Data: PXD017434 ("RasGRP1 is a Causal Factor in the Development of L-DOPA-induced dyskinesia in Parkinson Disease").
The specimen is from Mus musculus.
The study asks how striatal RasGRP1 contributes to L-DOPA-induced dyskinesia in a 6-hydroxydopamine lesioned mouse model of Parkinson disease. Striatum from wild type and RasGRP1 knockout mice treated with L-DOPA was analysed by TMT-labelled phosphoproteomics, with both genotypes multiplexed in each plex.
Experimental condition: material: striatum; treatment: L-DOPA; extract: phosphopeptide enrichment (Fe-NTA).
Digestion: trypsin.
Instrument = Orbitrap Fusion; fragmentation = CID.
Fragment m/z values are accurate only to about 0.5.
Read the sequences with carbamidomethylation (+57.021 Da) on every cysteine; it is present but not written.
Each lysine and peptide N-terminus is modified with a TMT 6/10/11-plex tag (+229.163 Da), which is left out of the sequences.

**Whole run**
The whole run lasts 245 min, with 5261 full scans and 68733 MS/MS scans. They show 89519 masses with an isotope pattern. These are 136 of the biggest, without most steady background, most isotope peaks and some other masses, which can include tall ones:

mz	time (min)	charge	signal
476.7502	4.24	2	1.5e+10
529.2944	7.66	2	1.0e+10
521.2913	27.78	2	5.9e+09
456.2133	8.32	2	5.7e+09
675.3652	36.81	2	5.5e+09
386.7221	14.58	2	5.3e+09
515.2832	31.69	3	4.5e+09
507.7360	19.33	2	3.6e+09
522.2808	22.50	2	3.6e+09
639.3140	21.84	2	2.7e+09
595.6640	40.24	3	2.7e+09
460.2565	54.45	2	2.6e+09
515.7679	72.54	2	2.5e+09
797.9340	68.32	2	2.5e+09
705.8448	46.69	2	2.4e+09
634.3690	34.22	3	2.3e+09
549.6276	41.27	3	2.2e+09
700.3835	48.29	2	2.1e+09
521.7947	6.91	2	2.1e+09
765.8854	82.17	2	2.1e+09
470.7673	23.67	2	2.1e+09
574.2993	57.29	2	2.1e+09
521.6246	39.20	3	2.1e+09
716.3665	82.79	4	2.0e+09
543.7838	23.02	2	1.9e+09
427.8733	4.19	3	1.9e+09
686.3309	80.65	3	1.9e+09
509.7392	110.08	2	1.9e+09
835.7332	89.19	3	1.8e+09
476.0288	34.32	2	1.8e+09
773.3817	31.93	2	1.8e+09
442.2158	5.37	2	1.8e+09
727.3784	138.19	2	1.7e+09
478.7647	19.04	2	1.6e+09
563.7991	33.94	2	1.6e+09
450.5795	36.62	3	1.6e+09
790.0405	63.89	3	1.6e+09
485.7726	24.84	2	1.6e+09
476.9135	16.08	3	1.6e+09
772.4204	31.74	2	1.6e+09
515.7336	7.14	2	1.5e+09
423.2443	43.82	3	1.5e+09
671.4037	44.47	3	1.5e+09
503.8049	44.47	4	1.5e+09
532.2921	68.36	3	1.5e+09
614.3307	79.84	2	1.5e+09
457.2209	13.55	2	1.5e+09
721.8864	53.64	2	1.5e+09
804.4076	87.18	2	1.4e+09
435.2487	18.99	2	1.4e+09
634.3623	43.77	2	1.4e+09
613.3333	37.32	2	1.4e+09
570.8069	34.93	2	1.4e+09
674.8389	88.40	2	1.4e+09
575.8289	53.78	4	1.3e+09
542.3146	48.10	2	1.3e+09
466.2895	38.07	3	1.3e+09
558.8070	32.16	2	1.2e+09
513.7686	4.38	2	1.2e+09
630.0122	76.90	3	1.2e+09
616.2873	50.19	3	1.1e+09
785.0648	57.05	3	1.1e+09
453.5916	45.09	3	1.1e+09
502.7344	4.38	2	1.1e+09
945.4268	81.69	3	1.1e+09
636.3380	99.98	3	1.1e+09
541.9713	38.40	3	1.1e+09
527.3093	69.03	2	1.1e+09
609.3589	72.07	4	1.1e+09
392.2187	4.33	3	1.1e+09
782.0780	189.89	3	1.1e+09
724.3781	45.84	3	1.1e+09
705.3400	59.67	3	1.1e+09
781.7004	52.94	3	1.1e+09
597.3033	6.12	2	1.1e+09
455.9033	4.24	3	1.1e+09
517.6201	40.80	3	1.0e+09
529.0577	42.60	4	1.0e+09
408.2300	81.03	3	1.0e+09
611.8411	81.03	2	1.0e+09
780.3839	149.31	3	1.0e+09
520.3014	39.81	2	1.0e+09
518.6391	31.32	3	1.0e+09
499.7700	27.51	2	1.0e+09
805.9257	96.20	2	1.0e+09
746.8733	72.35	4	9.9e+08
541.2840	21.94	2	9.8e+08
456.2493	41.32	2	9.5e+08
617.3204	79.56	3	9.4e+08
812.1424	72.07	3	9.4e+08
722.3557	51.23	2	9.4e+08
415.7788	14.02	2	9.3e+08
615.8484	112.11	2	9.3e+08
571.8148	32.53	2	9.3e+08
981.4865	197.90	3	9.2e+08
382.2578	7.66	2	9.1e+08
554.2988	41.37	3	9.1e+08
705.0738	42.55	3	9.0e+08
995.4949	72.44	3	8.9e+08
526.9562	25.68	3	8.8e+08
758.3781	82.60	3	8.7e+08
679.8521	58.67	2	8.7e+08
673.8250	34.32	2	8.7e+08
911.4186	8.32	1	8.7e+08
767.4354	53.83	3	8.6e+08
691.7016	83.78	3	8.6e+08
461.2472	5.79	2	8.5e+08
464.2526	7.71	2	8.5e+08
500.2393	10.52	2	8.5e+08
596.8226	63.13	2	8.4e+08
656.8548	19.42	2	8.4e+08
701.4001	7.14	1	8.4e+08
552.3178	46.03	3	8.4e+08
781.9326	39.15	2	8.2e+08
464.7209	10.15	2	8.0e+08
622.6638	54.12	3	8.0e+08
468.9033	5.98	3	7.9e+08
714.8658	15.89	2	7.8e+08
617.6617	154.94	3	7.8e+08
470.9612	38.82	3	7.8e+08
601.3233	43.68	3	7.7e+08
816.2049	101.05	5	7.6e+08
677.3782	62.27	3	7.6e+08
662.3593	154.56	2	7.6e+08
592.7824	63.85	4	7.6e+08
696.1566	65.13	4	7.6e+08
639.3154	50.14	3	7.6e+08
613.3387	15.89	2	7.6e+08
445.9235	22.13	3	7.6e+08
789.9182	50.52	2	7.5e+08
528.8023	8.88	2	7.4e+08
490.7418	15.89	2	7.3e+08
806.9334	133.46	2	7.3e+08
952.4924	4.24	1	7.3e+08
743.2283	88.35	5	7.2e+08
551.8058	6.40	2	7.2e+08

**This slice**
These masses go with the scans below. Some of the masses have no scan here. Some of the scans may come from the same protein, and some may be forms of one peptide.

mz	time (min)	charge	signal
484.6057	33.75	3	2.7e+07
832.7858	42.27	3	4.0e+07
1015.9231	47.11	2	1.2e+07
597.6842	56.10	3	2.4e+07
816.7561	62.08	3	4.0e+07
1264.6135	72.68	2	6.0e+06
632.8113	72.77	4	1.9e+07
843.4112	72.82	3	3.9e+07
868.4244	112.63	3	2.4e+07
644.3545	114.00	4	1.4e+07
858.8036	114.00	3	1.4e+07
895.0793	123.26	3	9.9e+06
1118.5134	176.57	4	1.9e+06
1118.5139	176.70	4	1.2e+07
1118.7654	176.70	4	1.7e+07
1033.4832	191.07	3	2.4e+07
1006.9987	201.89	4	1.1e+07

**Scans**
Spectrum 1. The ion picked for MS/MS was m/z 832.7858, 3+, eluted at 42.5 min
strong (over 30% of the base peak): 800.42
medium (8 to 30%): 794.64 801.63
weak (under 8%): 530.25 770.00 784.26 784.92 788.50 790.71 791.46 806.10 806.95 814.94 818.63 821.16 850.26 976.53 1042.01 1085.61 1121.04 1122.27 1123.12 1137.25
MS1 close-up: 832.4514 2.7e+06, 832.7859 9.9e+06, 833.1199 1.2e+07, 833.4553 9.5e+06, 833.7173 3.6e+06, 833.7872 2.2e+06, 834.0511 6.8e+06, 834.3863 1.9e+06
Peak identities:
800.42,prec-H3PO4³⁺
Assignment: SS(+79.97)PASKPGSTPSRPSSAK (0.15); else SSPASKPGST(+79.97)PSRPSSAK (0.10); else SSPASKPGSTPSRPSS(+79.97)AK (0.05); else SSPASKPGS(+79.97)TPSRPSSAK (0.05)
The peaks do not settle the modification site.
From: Microtubule-associated protein RP/EB family member 2 (Mapre2, Q8R001), if the peptide is right

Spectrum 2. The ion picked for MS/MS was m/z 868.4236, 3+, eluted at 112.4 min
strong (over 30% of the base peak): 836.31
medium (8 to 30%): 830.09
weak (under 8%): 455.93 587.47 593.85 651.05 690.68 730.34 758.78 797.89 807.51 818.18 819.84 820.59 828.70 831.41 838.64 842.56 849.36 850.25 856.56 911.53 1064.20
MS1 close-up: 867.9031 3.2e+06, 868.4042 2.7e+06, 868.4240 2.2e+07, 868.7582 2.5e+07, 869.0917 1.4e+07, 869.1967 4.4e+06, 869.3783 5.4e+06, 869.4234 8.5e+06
Peak identities:
850.25,b12-H3PO4²⁺
Assignment: KPPEFEGGESLS(+79.97)SGSLCQR (0.55); else KPPEFEGGES(+79.97)LSSGSLCQR (0.20); else KPPEFEGGESLSS(+79.97)GSLCQR (0.10); else KPPEFEGGESLSSGS(+79.97)LCQR (0.10)
The peaks do not settle the modification site.
From: Serine/threonine-protein kinase MARK1 (Mark1, Q8VHJ5)

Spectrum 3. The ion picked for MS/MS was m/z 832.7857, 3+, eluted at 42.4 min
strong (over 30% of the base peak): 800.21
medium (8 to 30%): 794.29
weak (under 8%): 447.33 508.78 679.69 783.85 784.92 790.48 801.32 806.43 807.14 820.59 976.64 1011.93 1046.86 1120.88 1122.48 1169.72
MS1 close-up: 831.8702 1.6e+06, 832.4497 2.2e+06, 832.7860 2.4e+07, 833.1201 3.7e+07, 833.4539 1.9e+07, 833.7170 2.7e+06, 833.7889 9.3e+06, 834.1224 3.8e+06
Peak identities:
800.21,prec-H3PO4³⁺
Assignment: SSPASKPGSTPSRPSS(+79.97)AK (0.20); else SSPASKPGSTPS(+79.97)RPSSAK (0.20); else SSPASKPGST(+79.97)PSRPSSAK (0.15); else SSPASKPGSTPSRPS(+79.97)SAK (0.15)
The peaks do not settle the modification site.
From: Microtubule-associated protein RP/EB family member 2 (Mapre2, Q8R001), if the peptide is right

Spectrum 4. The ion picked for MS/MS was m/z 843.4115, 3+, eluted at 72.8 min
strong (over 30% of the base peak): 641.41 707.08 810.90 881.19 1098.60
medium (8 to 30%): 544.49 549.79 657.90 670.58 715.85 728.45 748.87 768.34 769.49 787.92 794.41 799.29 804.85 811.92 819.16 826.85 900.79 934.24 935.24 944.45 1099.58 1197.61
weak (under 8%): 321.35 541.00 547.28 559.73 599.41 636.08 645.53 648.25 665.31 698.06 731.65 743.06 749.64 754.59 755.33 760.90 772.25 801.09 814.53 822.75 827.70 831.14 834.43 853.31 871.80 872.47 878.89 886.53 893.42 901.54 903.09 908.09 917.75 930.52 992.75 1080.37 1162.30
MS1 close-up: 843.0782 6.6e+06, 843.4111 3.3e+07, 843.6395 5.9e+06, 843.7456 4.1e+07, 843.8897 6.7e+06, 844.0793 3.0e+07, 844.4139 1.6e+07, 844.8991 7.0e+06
Peak identities:
544.49,y3 +PAK
641.41,y4 +P
728.45,y5 +S
930.52,y7 +SD
1098.60,y9 +PA
549.79,y9²⁺
1197.61,y10 +V
599.41,y10²⁺
748.87,y13²⁺ +PTT
881.19,y15²⁺ +PS(+79.97)
768.34,b4
900.79,b14²⁺
707.08,b10-H2O²⁺
794.41,b13-H3PO4²⁺
715.85,b10²⁺ or b11-H3PO4²⁺
810.90,prec-H3PO4³⁺
769.49,b4 iso1
1099.58,y9 iso1
Assignment: RS(+79.97)SQPS(+79.97)PTTVPASDSPPAK (0.45); else RSS(+79.97)QPS(+79.97)PTTVPASDSPPAK (0.30); else RSSQPS(+79.97)PT(+79.97)TVPASDSPPAK (0.05); else RSSQPS(+79.97)PTT(+79.97)VPASDSPPAK (0.05)
The peaks do not settle the modification site.
From: MAP7 domain-containing protein 1 (Map7d1, A2AJI0)

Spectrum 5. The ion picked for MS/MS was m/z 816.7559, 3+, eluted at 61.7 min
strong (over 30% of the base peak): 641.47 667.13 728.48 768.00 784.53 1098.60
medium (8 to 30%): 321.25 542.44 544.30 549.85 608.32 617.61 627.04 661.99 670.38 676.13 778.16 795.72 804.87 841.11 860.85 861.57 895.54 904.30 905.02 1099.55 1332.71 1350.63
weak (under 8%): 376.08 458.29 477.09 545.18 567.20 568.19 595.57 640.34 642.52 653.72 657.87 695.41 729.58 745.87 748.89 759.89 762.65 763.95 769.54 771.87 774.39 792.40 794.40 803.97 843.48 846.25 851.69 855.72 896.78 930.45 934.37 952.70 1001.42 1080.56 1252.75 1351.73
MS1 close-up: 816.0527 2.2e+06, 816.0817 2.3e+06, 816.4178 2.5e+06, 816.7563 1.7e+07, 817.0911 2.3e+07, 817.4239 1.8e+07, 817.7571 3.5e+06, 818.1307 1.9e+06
Peak identities:
544.30,y3 +PAK
641.47,y4 +P
728.48,y5 +S
843.48,y6 +D
930.45,y7 +S
1098.60,y9 +PA
549.85,y9²⁺
748.89,y13²⁺
792.40,y14²⁺ +S
841.11,y15²⁺ +P
905.02,y16²⁺ +Q
640.34,b3 +RS(+79.97)S
1350.63,b10
676.13,b10²⁺
759.89,b12²⁺ +PA
860.85,b14²⁺ +SD
1080.56,y9-H2O
542.44,b3-H3PO4
670.38,b4-H3PO4
934.37,b6-H2O
1252.75,b10-H3PO4
1332.71,b10-H2O
627.04,b10-H3PO4²⁺
794.40,b13-H2O²⁺
855.72,b15-H3PO4²⁺
895.54,b15-H2O²⁺
952.70,b17-H3PO4²⁺
904.30,b15²⁺ or b16-H3PO4²⁺
784.53,prec-H3PO4³⁺
545.18,y3 iso1
642.52,y4 iso1
729.58,y5 iso1
1099.55,y9 iso1
1351.73,b10 iso1
Assignment: RS(+79.97)SQPSPTTVPASDSPPAK (0.50); else RSS(+79.97)QPSPTTVPASDSPPAK (0.40); else RSSQPS(+79.97)PTTVPASDSPPAK (0.10)
The peaks do not settle the modification site.
From: MAP7 domain-containing protein 1 (Map7d1, A2AJI0)

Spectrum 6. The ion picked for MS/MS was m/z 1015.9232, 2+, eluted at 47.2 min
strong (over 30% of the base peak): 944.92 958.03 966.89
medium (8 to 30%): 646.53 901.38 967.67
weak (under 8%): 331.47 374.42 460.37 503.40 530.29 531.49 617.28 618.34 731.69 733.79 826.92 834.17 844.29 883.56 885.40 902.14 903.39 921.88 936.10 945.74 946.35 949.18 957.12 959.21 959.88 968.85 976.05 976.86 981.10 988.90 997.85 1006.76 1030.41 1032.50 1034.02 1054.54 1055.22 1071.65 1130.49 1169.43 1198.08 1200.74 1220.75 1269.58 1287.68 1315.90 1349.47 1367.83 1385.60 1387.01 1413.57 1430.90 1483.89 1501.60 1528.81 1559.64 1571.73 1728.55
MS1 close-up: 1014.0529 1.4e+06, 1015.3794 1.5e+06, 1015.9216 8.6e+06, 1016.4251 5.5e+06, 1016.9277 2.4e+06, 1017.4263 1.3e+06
Peak identities:
374.42,y3 +AQR
844.29,y7
901.38,y8 +G
1030.41,y9 +E
646.53,b4
1130.49,b8
1413.57,b11 +GPE
1528.81,b12 +D
883.56,y8-H2O
1287.68,y12-H3PO4
903.39,b7-H3PO4
1032.50,b8-H3PO4
1430.90,b12-H3PO4
1559.64,b13-H3PO4
966.89,prec-H3PO4²⁺
Assignment: TEADSTS(+79.97)EGPEDEAQR (0.85); else TEADST(+79.97)SEGPEDEAQR (0.10)
The peaks do not settle the modification site.
From: Inverted formin-2 (Inf2, Q0GNC1)

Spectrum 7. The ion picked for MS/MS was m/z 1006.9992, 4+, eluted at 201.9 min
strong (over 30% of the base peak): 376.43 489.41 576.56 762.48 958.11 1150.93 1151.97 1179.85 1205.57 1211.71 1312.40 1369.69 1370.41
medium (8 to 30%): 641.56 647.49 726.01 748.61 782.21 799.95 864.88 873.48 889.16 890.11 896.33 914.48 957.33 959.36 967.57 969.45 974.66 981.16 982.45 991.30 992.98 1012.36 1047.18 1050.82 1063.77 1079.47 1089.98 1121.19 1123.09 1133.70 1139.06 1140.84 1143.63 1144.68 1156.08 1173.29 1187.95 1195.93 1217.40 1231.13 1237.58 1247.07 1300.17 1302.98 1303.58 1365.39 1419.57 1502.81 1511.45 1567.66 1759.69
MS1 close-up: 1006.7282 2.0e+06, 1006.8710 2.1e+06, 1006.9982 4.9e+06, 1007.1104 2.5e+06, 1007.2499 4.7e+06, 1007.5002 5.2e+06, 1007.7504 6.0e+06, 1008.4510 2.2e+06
Peak identities:
376.43,y1 +K
489.41,y2 +L
576.56,y3 +S
647.49,y4 +A
762.48,y5 +D
1211.71,y30³⁺
748.61,b4
1195.93,b8
1140.84,b17²⁺
1312.40,b20²⁺ +ETL
1369.69,b21²⁺ +D
1511.45,b24²⁺ +PSV
1123.09,y18-H3PO4²⁺
981.16,b15-H2O²⁺
1156.08,b18-H3PO4²⁺
873.48,y6-H2O or y14²⁺
Assignment: YLELPPRPSPESSES(+79.97)DWETLDPSVLEDASLK (0.20); else YLELPPRPS(+79.97)PESSESDWETLDPSVLEDASLK (0.20); else YLELPPRPSPESS(+79.97)ESDWETLDPSVLEDASLK (0.15); else YLELPPRPSPESSESDWET(+79.97)LDPSVLEDASLK (0.15)
The peaks do not settle the modification site.
From: Late secretory pathway protein AVL9 homolog (Avl9, Q80U56), if the peptide is right

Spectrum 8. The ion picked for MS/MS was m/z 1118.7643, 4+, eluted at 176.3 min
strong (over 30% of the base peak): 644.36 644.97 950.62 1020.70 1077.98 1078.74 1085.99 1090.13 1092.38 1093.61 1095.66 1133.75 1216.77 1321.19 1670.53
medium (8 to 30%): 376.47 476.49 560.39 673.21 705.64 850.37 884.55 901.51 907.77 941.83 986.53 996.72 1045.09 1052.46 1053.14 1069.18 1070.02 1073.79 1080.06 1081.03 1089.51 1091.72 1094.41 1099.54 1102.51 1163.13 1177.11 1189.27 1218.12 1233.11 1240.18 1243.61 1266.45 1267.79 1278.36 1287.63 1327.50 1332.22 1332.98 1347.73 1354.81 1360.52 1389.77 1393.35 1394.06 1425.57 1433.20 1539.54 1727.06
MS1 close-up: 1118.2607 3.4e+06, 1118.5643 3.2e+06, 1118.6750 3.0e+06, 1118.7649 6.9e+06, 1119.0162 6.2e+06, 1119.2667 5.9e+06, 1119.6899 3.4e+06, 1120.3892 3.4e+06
Peak identities:
476.49,y4
1020.70,y9
1133.75,y10 +L
1347.73,y12 +DV
1216.77,b6
1287.63,b7 +A
644.36,b7²⁺
850.37,b11²⁺
1077.98,b16²⁺
1425.57,b22²⁺
901.51,b13-H3PO4²⁺
Assignment: KSMS(+79.97)EDAGPQESNPSADDFTSESTSDVLNTSLETVTR with an M+1 precursor (0.50); else KS(+79.97)MSEDAGPQESNPSADDFTSESTSDVLNTSLETVTR with an M+1 precursor (0.30); else KSMSEDAGPQES(+79.97)NPSADDFTSESTSDVLNTSLETVTR with an M+1 precursor (0.05)
The peaks do not settle the modification site.
From: Late secretory pathway protein AVL9 homolog (Avl9, Q80U56)

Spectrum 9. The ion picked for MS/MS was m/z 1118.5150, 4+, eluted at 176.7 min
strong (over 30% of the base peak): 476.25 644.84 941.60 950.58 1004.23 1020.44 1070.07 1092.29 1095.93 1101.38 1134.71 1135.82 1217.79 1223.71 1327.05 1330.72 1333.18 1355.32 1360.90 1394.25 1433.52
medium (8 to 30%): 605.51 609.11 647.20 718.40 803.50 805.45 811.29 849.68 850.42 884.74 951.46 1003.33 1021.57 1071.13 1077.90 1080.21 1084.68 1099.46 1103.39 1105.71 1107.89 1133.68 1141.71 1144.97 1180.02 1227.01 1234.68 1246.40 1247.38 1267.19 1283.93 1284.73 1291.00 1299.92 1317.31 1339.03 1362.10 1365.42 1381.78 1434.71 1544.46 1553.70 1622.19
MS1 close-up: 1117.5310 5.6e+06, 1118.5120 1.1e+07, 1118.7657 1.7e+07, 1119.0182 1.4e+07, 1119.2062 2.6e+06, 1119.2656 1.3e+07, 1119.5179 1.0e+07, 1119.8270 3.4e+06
Peak identities:
476.25,y4
605.51,y5 +E
718.40,y6 +L
1020.44,y9 +NTS
1133.68,y10 +L
1101.38,y20²⁺
950.58,b13²⁺
1077.90,b16²⁺ +PSA
1317.31,b20²⁺
1360.90,b21²⁺ +S
1217.79,b19-H3PO4²⁺
1553.70,b25-H2O²⁺
805.45,y7 or b3
Assignment: KSMSEDAGPQES(+79.97)NPSADDFTSESTSDVLNTSLETVTR (0.20); else KSMSEDAGPQESNPSADDFTSES(+79.97)TSDVLNTSLETVTR (0.15); else KSMS(+79.97)EDAGPQESNPSADDFTSESTSDVLNTSLETVTR (0.10); else KSMSEDAGPQESNPSADDFTS(+79.97)ESTSDVLNTSLETVTR (0.10)
The peaks do not settle the modification site.
From: Late secretory pathway protein AVL9 homolog (Avl9, Q80U56), if the peptide is right

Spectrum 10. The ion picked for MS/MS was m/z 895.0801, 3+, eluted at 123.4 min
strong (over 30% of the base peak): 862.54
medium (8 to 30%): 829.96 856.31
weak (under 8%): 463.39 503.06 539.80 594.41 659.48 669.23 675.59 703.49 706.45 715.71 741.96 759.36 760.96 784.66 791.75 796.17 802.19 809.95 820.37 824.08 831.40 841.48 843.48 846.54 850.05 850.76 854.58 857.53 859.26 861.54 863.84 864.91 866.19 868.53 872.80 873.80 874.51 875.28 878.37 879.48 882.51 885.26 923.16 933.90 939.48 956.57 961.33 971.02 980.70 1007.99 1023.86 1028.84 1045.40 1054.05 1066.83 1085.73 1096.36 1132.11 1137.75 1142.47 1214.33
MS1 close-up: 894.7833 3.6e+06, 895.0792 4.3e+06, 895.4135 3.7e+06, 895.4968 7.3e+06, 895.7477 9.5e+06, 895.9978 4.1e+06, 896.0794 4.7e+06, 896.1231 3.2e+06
Peak identities:
850.05,b12-H3PO4²⁺
862.54,prec-H3PO4³⁺
Assignment: KPPEFEGGESLS(+79.97)SGS(+79.97)LCQR (0.40); else KPPEFEGGESLS(+79.97)S(+79.97)GSLCQR (0.20); else KPPEFEGGESLSS(+79.97)GS(+79.97)LCQR (0.15); else KPPEFEGGES(+79.97)LSSGS(+79.97)LCQR (0.05)
The peaks do not settle the modification site.
From: Serine/threonine-protein kinase MARK1 (Mark1, Q8VHJ5), if the peptide is right

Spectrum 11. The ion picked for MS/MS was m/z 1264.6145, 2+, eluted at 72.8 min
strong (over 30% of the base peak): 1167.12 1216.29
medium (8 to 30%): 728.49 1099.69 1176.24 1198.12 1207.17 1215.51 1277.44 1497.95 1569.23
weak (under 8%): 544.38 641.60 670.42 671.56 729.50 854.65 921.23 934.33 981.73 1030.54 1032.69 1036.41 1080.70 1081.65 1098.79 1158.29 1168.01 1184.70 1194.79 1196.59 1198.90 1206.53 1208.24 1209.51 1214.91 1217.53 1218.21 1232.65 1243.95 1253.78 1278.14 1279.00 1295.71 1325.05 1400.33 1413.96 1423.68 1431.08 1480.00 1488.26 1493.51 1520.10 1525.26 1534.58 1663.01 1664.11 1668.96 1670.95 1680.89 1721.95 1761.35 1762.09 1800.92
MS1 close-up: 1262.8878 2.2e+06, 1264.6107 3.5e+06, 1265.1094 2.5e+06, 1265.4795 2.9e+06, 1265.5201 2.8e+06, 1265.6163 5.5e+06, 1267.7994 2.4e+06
Peak identities:
544.38,y3 +PAK
641.60,y4 +P
728.49,y5 +S
1098.79,y9
1198.12,y10 +V
1664.11,y14
1032.69,b6
1800.92,b14
1080.70,y9-H2O
1480.00,y13-NH3
1663.01,y15-H3PO4
670.42,b4-H3PO4
1668.96,b13-NH3
1215.51,prec-H3PO4²⁺
729.50,y5 iso1
Assignment: RSS(+79.97)QPS(+79.97)PTTVPASDSPPAK (0.25); else RS(+79.97)SQPS(+79.97)PTTVPASDSPPAK (0.25); else RSS(+79.97)QPSPTT(+79.97)VPASDSPPAK (0.10); else RS(+79.97)SQPSPTT(+79.97)VPASDSPPAK (0.10)
The peaks do not settle the modification site.
From: MAP7 domain-containing protein 1 (Map7d1, A2AJI0), if the peptide is right

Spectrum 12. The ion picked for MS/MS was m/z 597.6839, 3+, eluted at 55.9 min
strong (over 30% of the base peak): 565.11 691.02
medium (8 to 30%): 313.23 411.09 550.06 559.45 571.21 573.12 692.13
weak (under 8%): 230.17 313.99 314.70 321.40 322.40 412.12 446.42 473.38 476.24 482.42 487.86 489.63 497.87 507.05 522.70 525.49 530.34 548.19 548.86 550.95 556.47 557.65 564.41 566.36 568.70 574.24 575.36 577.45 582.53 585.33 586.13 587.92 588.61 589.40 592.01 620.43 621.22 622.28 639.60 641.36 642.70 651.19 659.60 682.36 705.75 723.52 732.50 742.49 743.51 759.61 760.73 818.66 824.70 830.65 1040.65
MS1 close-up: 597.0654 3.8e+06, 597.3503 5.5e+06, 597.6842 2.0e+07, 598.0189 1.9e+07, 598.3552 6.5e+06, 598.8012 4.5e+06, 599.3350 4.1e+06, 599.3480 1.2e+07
Peak identities: -
Assignment: unknown

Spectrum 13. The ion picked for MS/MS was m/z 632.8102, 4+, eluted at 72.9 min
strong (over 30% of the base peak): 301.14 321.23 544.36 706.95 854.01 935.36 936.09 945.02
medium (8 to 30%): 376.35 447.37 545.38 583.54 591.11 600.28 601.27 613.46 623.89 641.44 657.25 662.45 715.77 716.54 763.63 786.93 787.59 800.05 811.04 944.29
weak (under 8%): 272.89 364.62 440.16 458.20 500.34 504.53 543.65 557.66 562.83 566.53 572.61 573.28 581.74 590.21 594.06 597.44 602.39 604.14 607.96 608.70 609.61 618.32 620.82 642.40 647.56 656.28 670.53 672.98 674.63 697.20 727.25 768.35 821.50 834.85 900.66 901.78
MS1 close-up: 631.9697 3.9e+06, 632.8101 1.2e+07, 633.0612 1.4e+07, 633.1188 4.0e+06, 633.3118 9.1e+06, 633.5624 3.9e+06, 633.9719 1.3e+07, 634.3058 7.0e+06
Peak identities:
376.35,y1 +K
447.37,y2 +A
544.36,y3 +P
641.44,y4 +P
321.23,y4²⁺
800.05,b12²⁺
657.25,b9-H2O²⁺
706.95,b10-H2O²⁺
715.77,b10²⁺ or b11-H3PO4²⁺
935.36,b6-NH3 or b15-H2O²⁺
944.29,b16-H3PO4²⁺ or b15²⁺
545.38,y3 iso1
642.40,y4 iso1
Assignment: RSSQPS(+79.97)PT(+79.97)TVPASDSPPAK (0.25); else RSS(+79.97)QPS(+79.97)PTTVPASDSPPAK (0.15); else RSSQPS(+79.97)PTT(+79.97)VPASDSPPAK (0.15); else RS(+79.97)SQPS(+79.97)PTTVPASDSPPAK (0.15)
The peaks do not settle the modification site.
From: MAP7 domain-containing protein 1 (Map7d1, A2AJI0), if the peptide is right

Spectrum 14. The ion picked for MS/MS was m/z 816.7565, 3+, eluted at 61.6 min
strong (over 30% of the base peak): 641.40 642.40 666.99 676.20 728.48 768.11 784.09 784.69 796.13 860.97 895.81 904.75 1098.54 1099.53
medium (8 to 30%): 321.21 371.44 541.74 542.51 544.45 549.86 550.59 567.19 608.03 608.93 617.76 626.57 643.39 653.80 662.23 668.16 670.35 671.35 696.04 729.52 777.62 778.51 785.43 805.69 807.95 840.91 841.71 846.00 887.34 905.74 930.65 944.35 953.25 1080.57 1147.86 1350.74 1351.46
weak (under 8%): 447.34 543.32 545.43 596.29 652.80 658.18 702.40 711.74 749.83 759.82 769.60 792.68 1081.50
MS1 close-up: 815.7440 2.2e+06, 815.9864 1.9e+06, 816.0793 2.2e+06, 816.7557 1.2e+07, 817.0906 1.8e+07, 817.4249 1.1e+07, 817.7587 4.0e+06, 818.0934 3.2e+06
Peak identities:
447.34,y2 +AK
544.45,y3 +P
641.40,y4 +P
321.21,y4²⁺
728.48,y5 +S
930.65,y7 +SD
1098.54,y9 +PA
549.86,y9²⁺
785.43,b5
626.57,b9²⁺
1350.74,b10 +V
676.20,b10²⁺
759.82,b12²⁺ +PA
860.97,b14²⁺ +SD
904.75,b15²⁺ +S
953.25,b16²⁺ +P
670.35,b4-H2O
666.99,b10-H2O²⁺
784.09,prec-H3PO4³⁺
545.43,y3 iso1
642.40,y4 iso1
729.52,y5 iso1
1099.53,y9 iso1
Assignment: RSSQPS(+79.97)PTTVPASDSPPAK (0.60); else RSSQPSPTT(+79.97)VPASDSPPAK (0.15); else RSSQPSPT(+79.97)TVPASDSPPAK (0.15)
The peaks do not settle the modification site.
From: MAP7 domain-containing protein 1 (Map7d1, A2AJI0)

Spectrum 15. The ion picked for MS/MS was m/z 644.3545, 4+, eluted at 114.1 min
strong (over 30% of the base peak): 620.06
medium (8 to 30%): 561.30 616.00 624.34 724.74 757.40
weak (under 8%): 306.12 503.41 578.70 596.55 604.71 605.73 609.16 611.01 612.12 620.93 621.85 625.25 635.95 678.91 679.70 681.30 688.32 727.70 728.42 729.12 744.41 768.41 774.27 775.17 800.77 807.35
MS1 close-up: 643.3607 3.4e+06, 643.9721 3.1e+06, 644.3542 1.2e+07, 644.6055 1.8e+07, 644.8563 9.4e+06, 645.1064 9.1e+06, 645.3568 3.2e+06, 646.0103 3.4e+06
Peak identities:
306.12,y2 +MR
744.41,y6
616.00,y8²⁺ +KE
561.30,b6²⁺
757.40,b14³⁺
678.91,y10-H3PO4²⁺
624.34,b8-H3PO4²⁺
724.74,b14-H3PO4³⁺
620.06,prec-H3PO4⁴⁺
Assignment: AAYLKDGS(+79.97)KEPIVEMR (0.85)
From: Neural cell adhesion molecule 2 (Ncam2, O35136)

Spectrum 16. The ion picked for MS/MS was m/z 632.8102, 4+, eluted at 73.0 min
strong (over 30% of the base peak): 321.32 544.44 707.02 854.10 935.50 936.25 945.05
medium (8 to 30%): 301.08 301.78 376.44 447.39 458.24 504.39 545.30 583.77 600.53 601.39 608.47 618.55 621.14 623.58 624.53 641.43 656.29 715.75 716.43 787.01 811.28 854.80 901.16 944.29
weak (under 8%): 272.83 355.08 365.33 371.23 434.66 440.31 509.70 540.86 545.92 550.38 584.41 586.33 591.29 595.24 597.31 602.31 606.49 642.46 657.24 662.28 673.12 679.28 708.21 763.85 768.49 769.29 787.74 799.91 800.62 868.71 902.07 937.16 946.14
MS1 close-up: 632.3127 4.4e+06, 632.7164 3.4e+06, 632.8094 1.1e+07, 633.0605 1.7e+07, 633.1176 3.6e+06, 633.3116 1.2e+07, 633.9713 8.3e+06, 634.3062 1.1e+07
Peak identities:
376.44,y1 +K
447.39,y2 +A
544.44,y3 +P
641.43,y4 +P
321.32,y4²⁺
586.33,b9²⁺
624.53,y4-NH3
768.49,b5-NH3
935.50,b15-H2O²⁺
944.29,b16-H3PO4²⁺ or b15²⁺
608.47,prec-H3PO4⁴⁺
545.30,y3 iso1
642.46,y4 iso1
769.29,b5-NH3 iso1
Assignment: RSSQPSPTTVPAS(+79.97)DS(+79.97)PPAK (0.50); else RSSQPS(+79.97)PTT(+79.97)VPASDSPPAK (0.10); else RSSQPS(+79.97)PT(+79.97)TVPASDSPPAK (0.10)
The peaks do not settle the modification site.
From: MAP7 domain-containing protein 1 (Map7d1, A2AJI0), if the peptide is right

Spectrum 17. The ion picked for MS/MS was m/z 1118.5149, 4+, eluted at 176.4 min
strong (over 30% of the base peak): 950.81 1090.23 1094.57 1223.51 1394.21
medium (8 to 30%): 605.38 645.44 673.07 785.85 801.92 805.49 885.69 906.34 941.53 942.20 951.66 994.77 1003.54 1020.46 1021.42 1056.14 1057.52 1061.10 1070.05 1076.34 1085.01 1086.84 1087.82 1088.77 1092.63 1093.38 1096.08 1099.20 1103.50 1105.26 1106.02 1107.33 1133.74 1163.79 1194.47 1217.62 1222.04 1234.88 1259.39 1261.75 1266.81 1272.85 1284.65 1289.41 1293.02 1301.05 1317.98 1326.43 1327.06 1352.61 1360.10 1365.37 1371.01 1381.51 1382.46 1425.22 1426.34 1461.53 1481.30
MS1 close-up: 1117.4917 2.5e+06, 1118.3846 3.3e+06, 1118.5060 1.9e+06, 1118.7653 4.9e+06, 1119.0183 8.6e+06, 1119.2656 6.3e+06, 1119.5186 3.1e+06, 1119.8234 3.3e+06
Peak identities:
605.38,y5
906.34,y8 +TSL
1020.46,y9 +N
1133.74,y10 +L
1194.47,y22²⁺
1021.42,b5
1266.81,b19²⁺
1425.22,b22²⁺ +TSE
1217.62,b19-H3PO4²⁺
805.49,y7 or b3
1003.54,b5-H2O or y9-NH3
Assignment: KSMSEDAGPQESNPS(+79.97)ADDFTSESTSDVLNTSLETVTR (0.15); else KSMSEDAGPQES(+79.97)NPSADDFTSESTSDVLNTSLETVTR (0.15); else KSMSEDAGPQESNPSADDFTSESTS(+79.97)DVLNTSLETVTR (0.10); else KSMSEDAGPQESNPSADDFTS(+79.97)ESTSDVLNTSLETVTR (0.10)
The peaks do not settle the modification site.
From: Late secretory pathway protein AVL9 homolog (Avl9, Q80U56), if the peptide is right

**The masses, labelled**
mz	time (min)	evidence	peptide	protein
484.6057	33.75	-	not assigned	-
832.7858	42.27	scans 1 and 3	SSPASKPGSTPSRPSS(+79.97)AK (only a guess)	Mapre2, if the peptide is right
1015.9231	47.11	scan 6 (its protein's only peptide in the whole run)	TEADSTS(+79.97)EGPEDEAQR (site uncertain)	Inf2 (rests on one peptide)
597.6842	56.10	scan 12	not assigned	-
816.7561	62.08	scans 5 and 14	RSSQPS(+79.97)PTTVPASDSPPAK (site uncertain)	Map7d1
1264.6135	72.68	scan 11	RSS(+79.97)QPS(+79.97)PTTVPASDSPPAK (only a guess)	Map7d1, if the peptide is right
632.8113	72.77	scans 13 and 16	RSSQPSPTTVPAS(+79.97)DS(+79.97)PPAK (only a guess)	Map7d1, if the peptide is right
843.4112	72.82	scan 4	RS(+79.97)SQPS(+79.97)PTTVPASDSPPAK (site uncertain)	Map7d1
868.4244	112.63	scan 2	KPPEFEGGESLS(+79.97)SGSLCQR (site uncertain)	Mark1
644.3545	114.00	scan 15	AAYLKDGS(+79.97)KEPIVEMR	Ncam2
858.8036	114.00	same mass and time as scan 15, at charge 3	AAYLKDGS(+79.97)KEPIVEMR	Ncam2
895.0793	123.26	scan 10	KPPEFEGGESLS(+79.97)SGS(+79.97)LCQR (only a guess)	Mark1, if the peptide is right
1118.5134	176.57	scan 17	KSMSEDAGPQESNPS(+79.97)ADDFTSESTSDVLNTSLETVTR (only a guess)	Avl9, if the peptide is right
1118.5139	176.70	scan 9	KSMSEDAGPQES(+79.97)NPSADDFTSESTSDVLNTSLETVTR (only a guess)	Avl9, if the peptide is right
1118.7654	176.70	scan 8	KSMS(+79.97)EDAGPQESNPSADDFTSESTSDVLNTSLETVTR with an M+1 precursor (site uncertain)	Avl9
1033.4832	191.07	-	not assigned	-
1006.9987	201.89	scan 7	YLELPPRPSPESSES(+79.97)DWETLDPSVLEDASLK (only a guess)	Avl9, if the peptide is right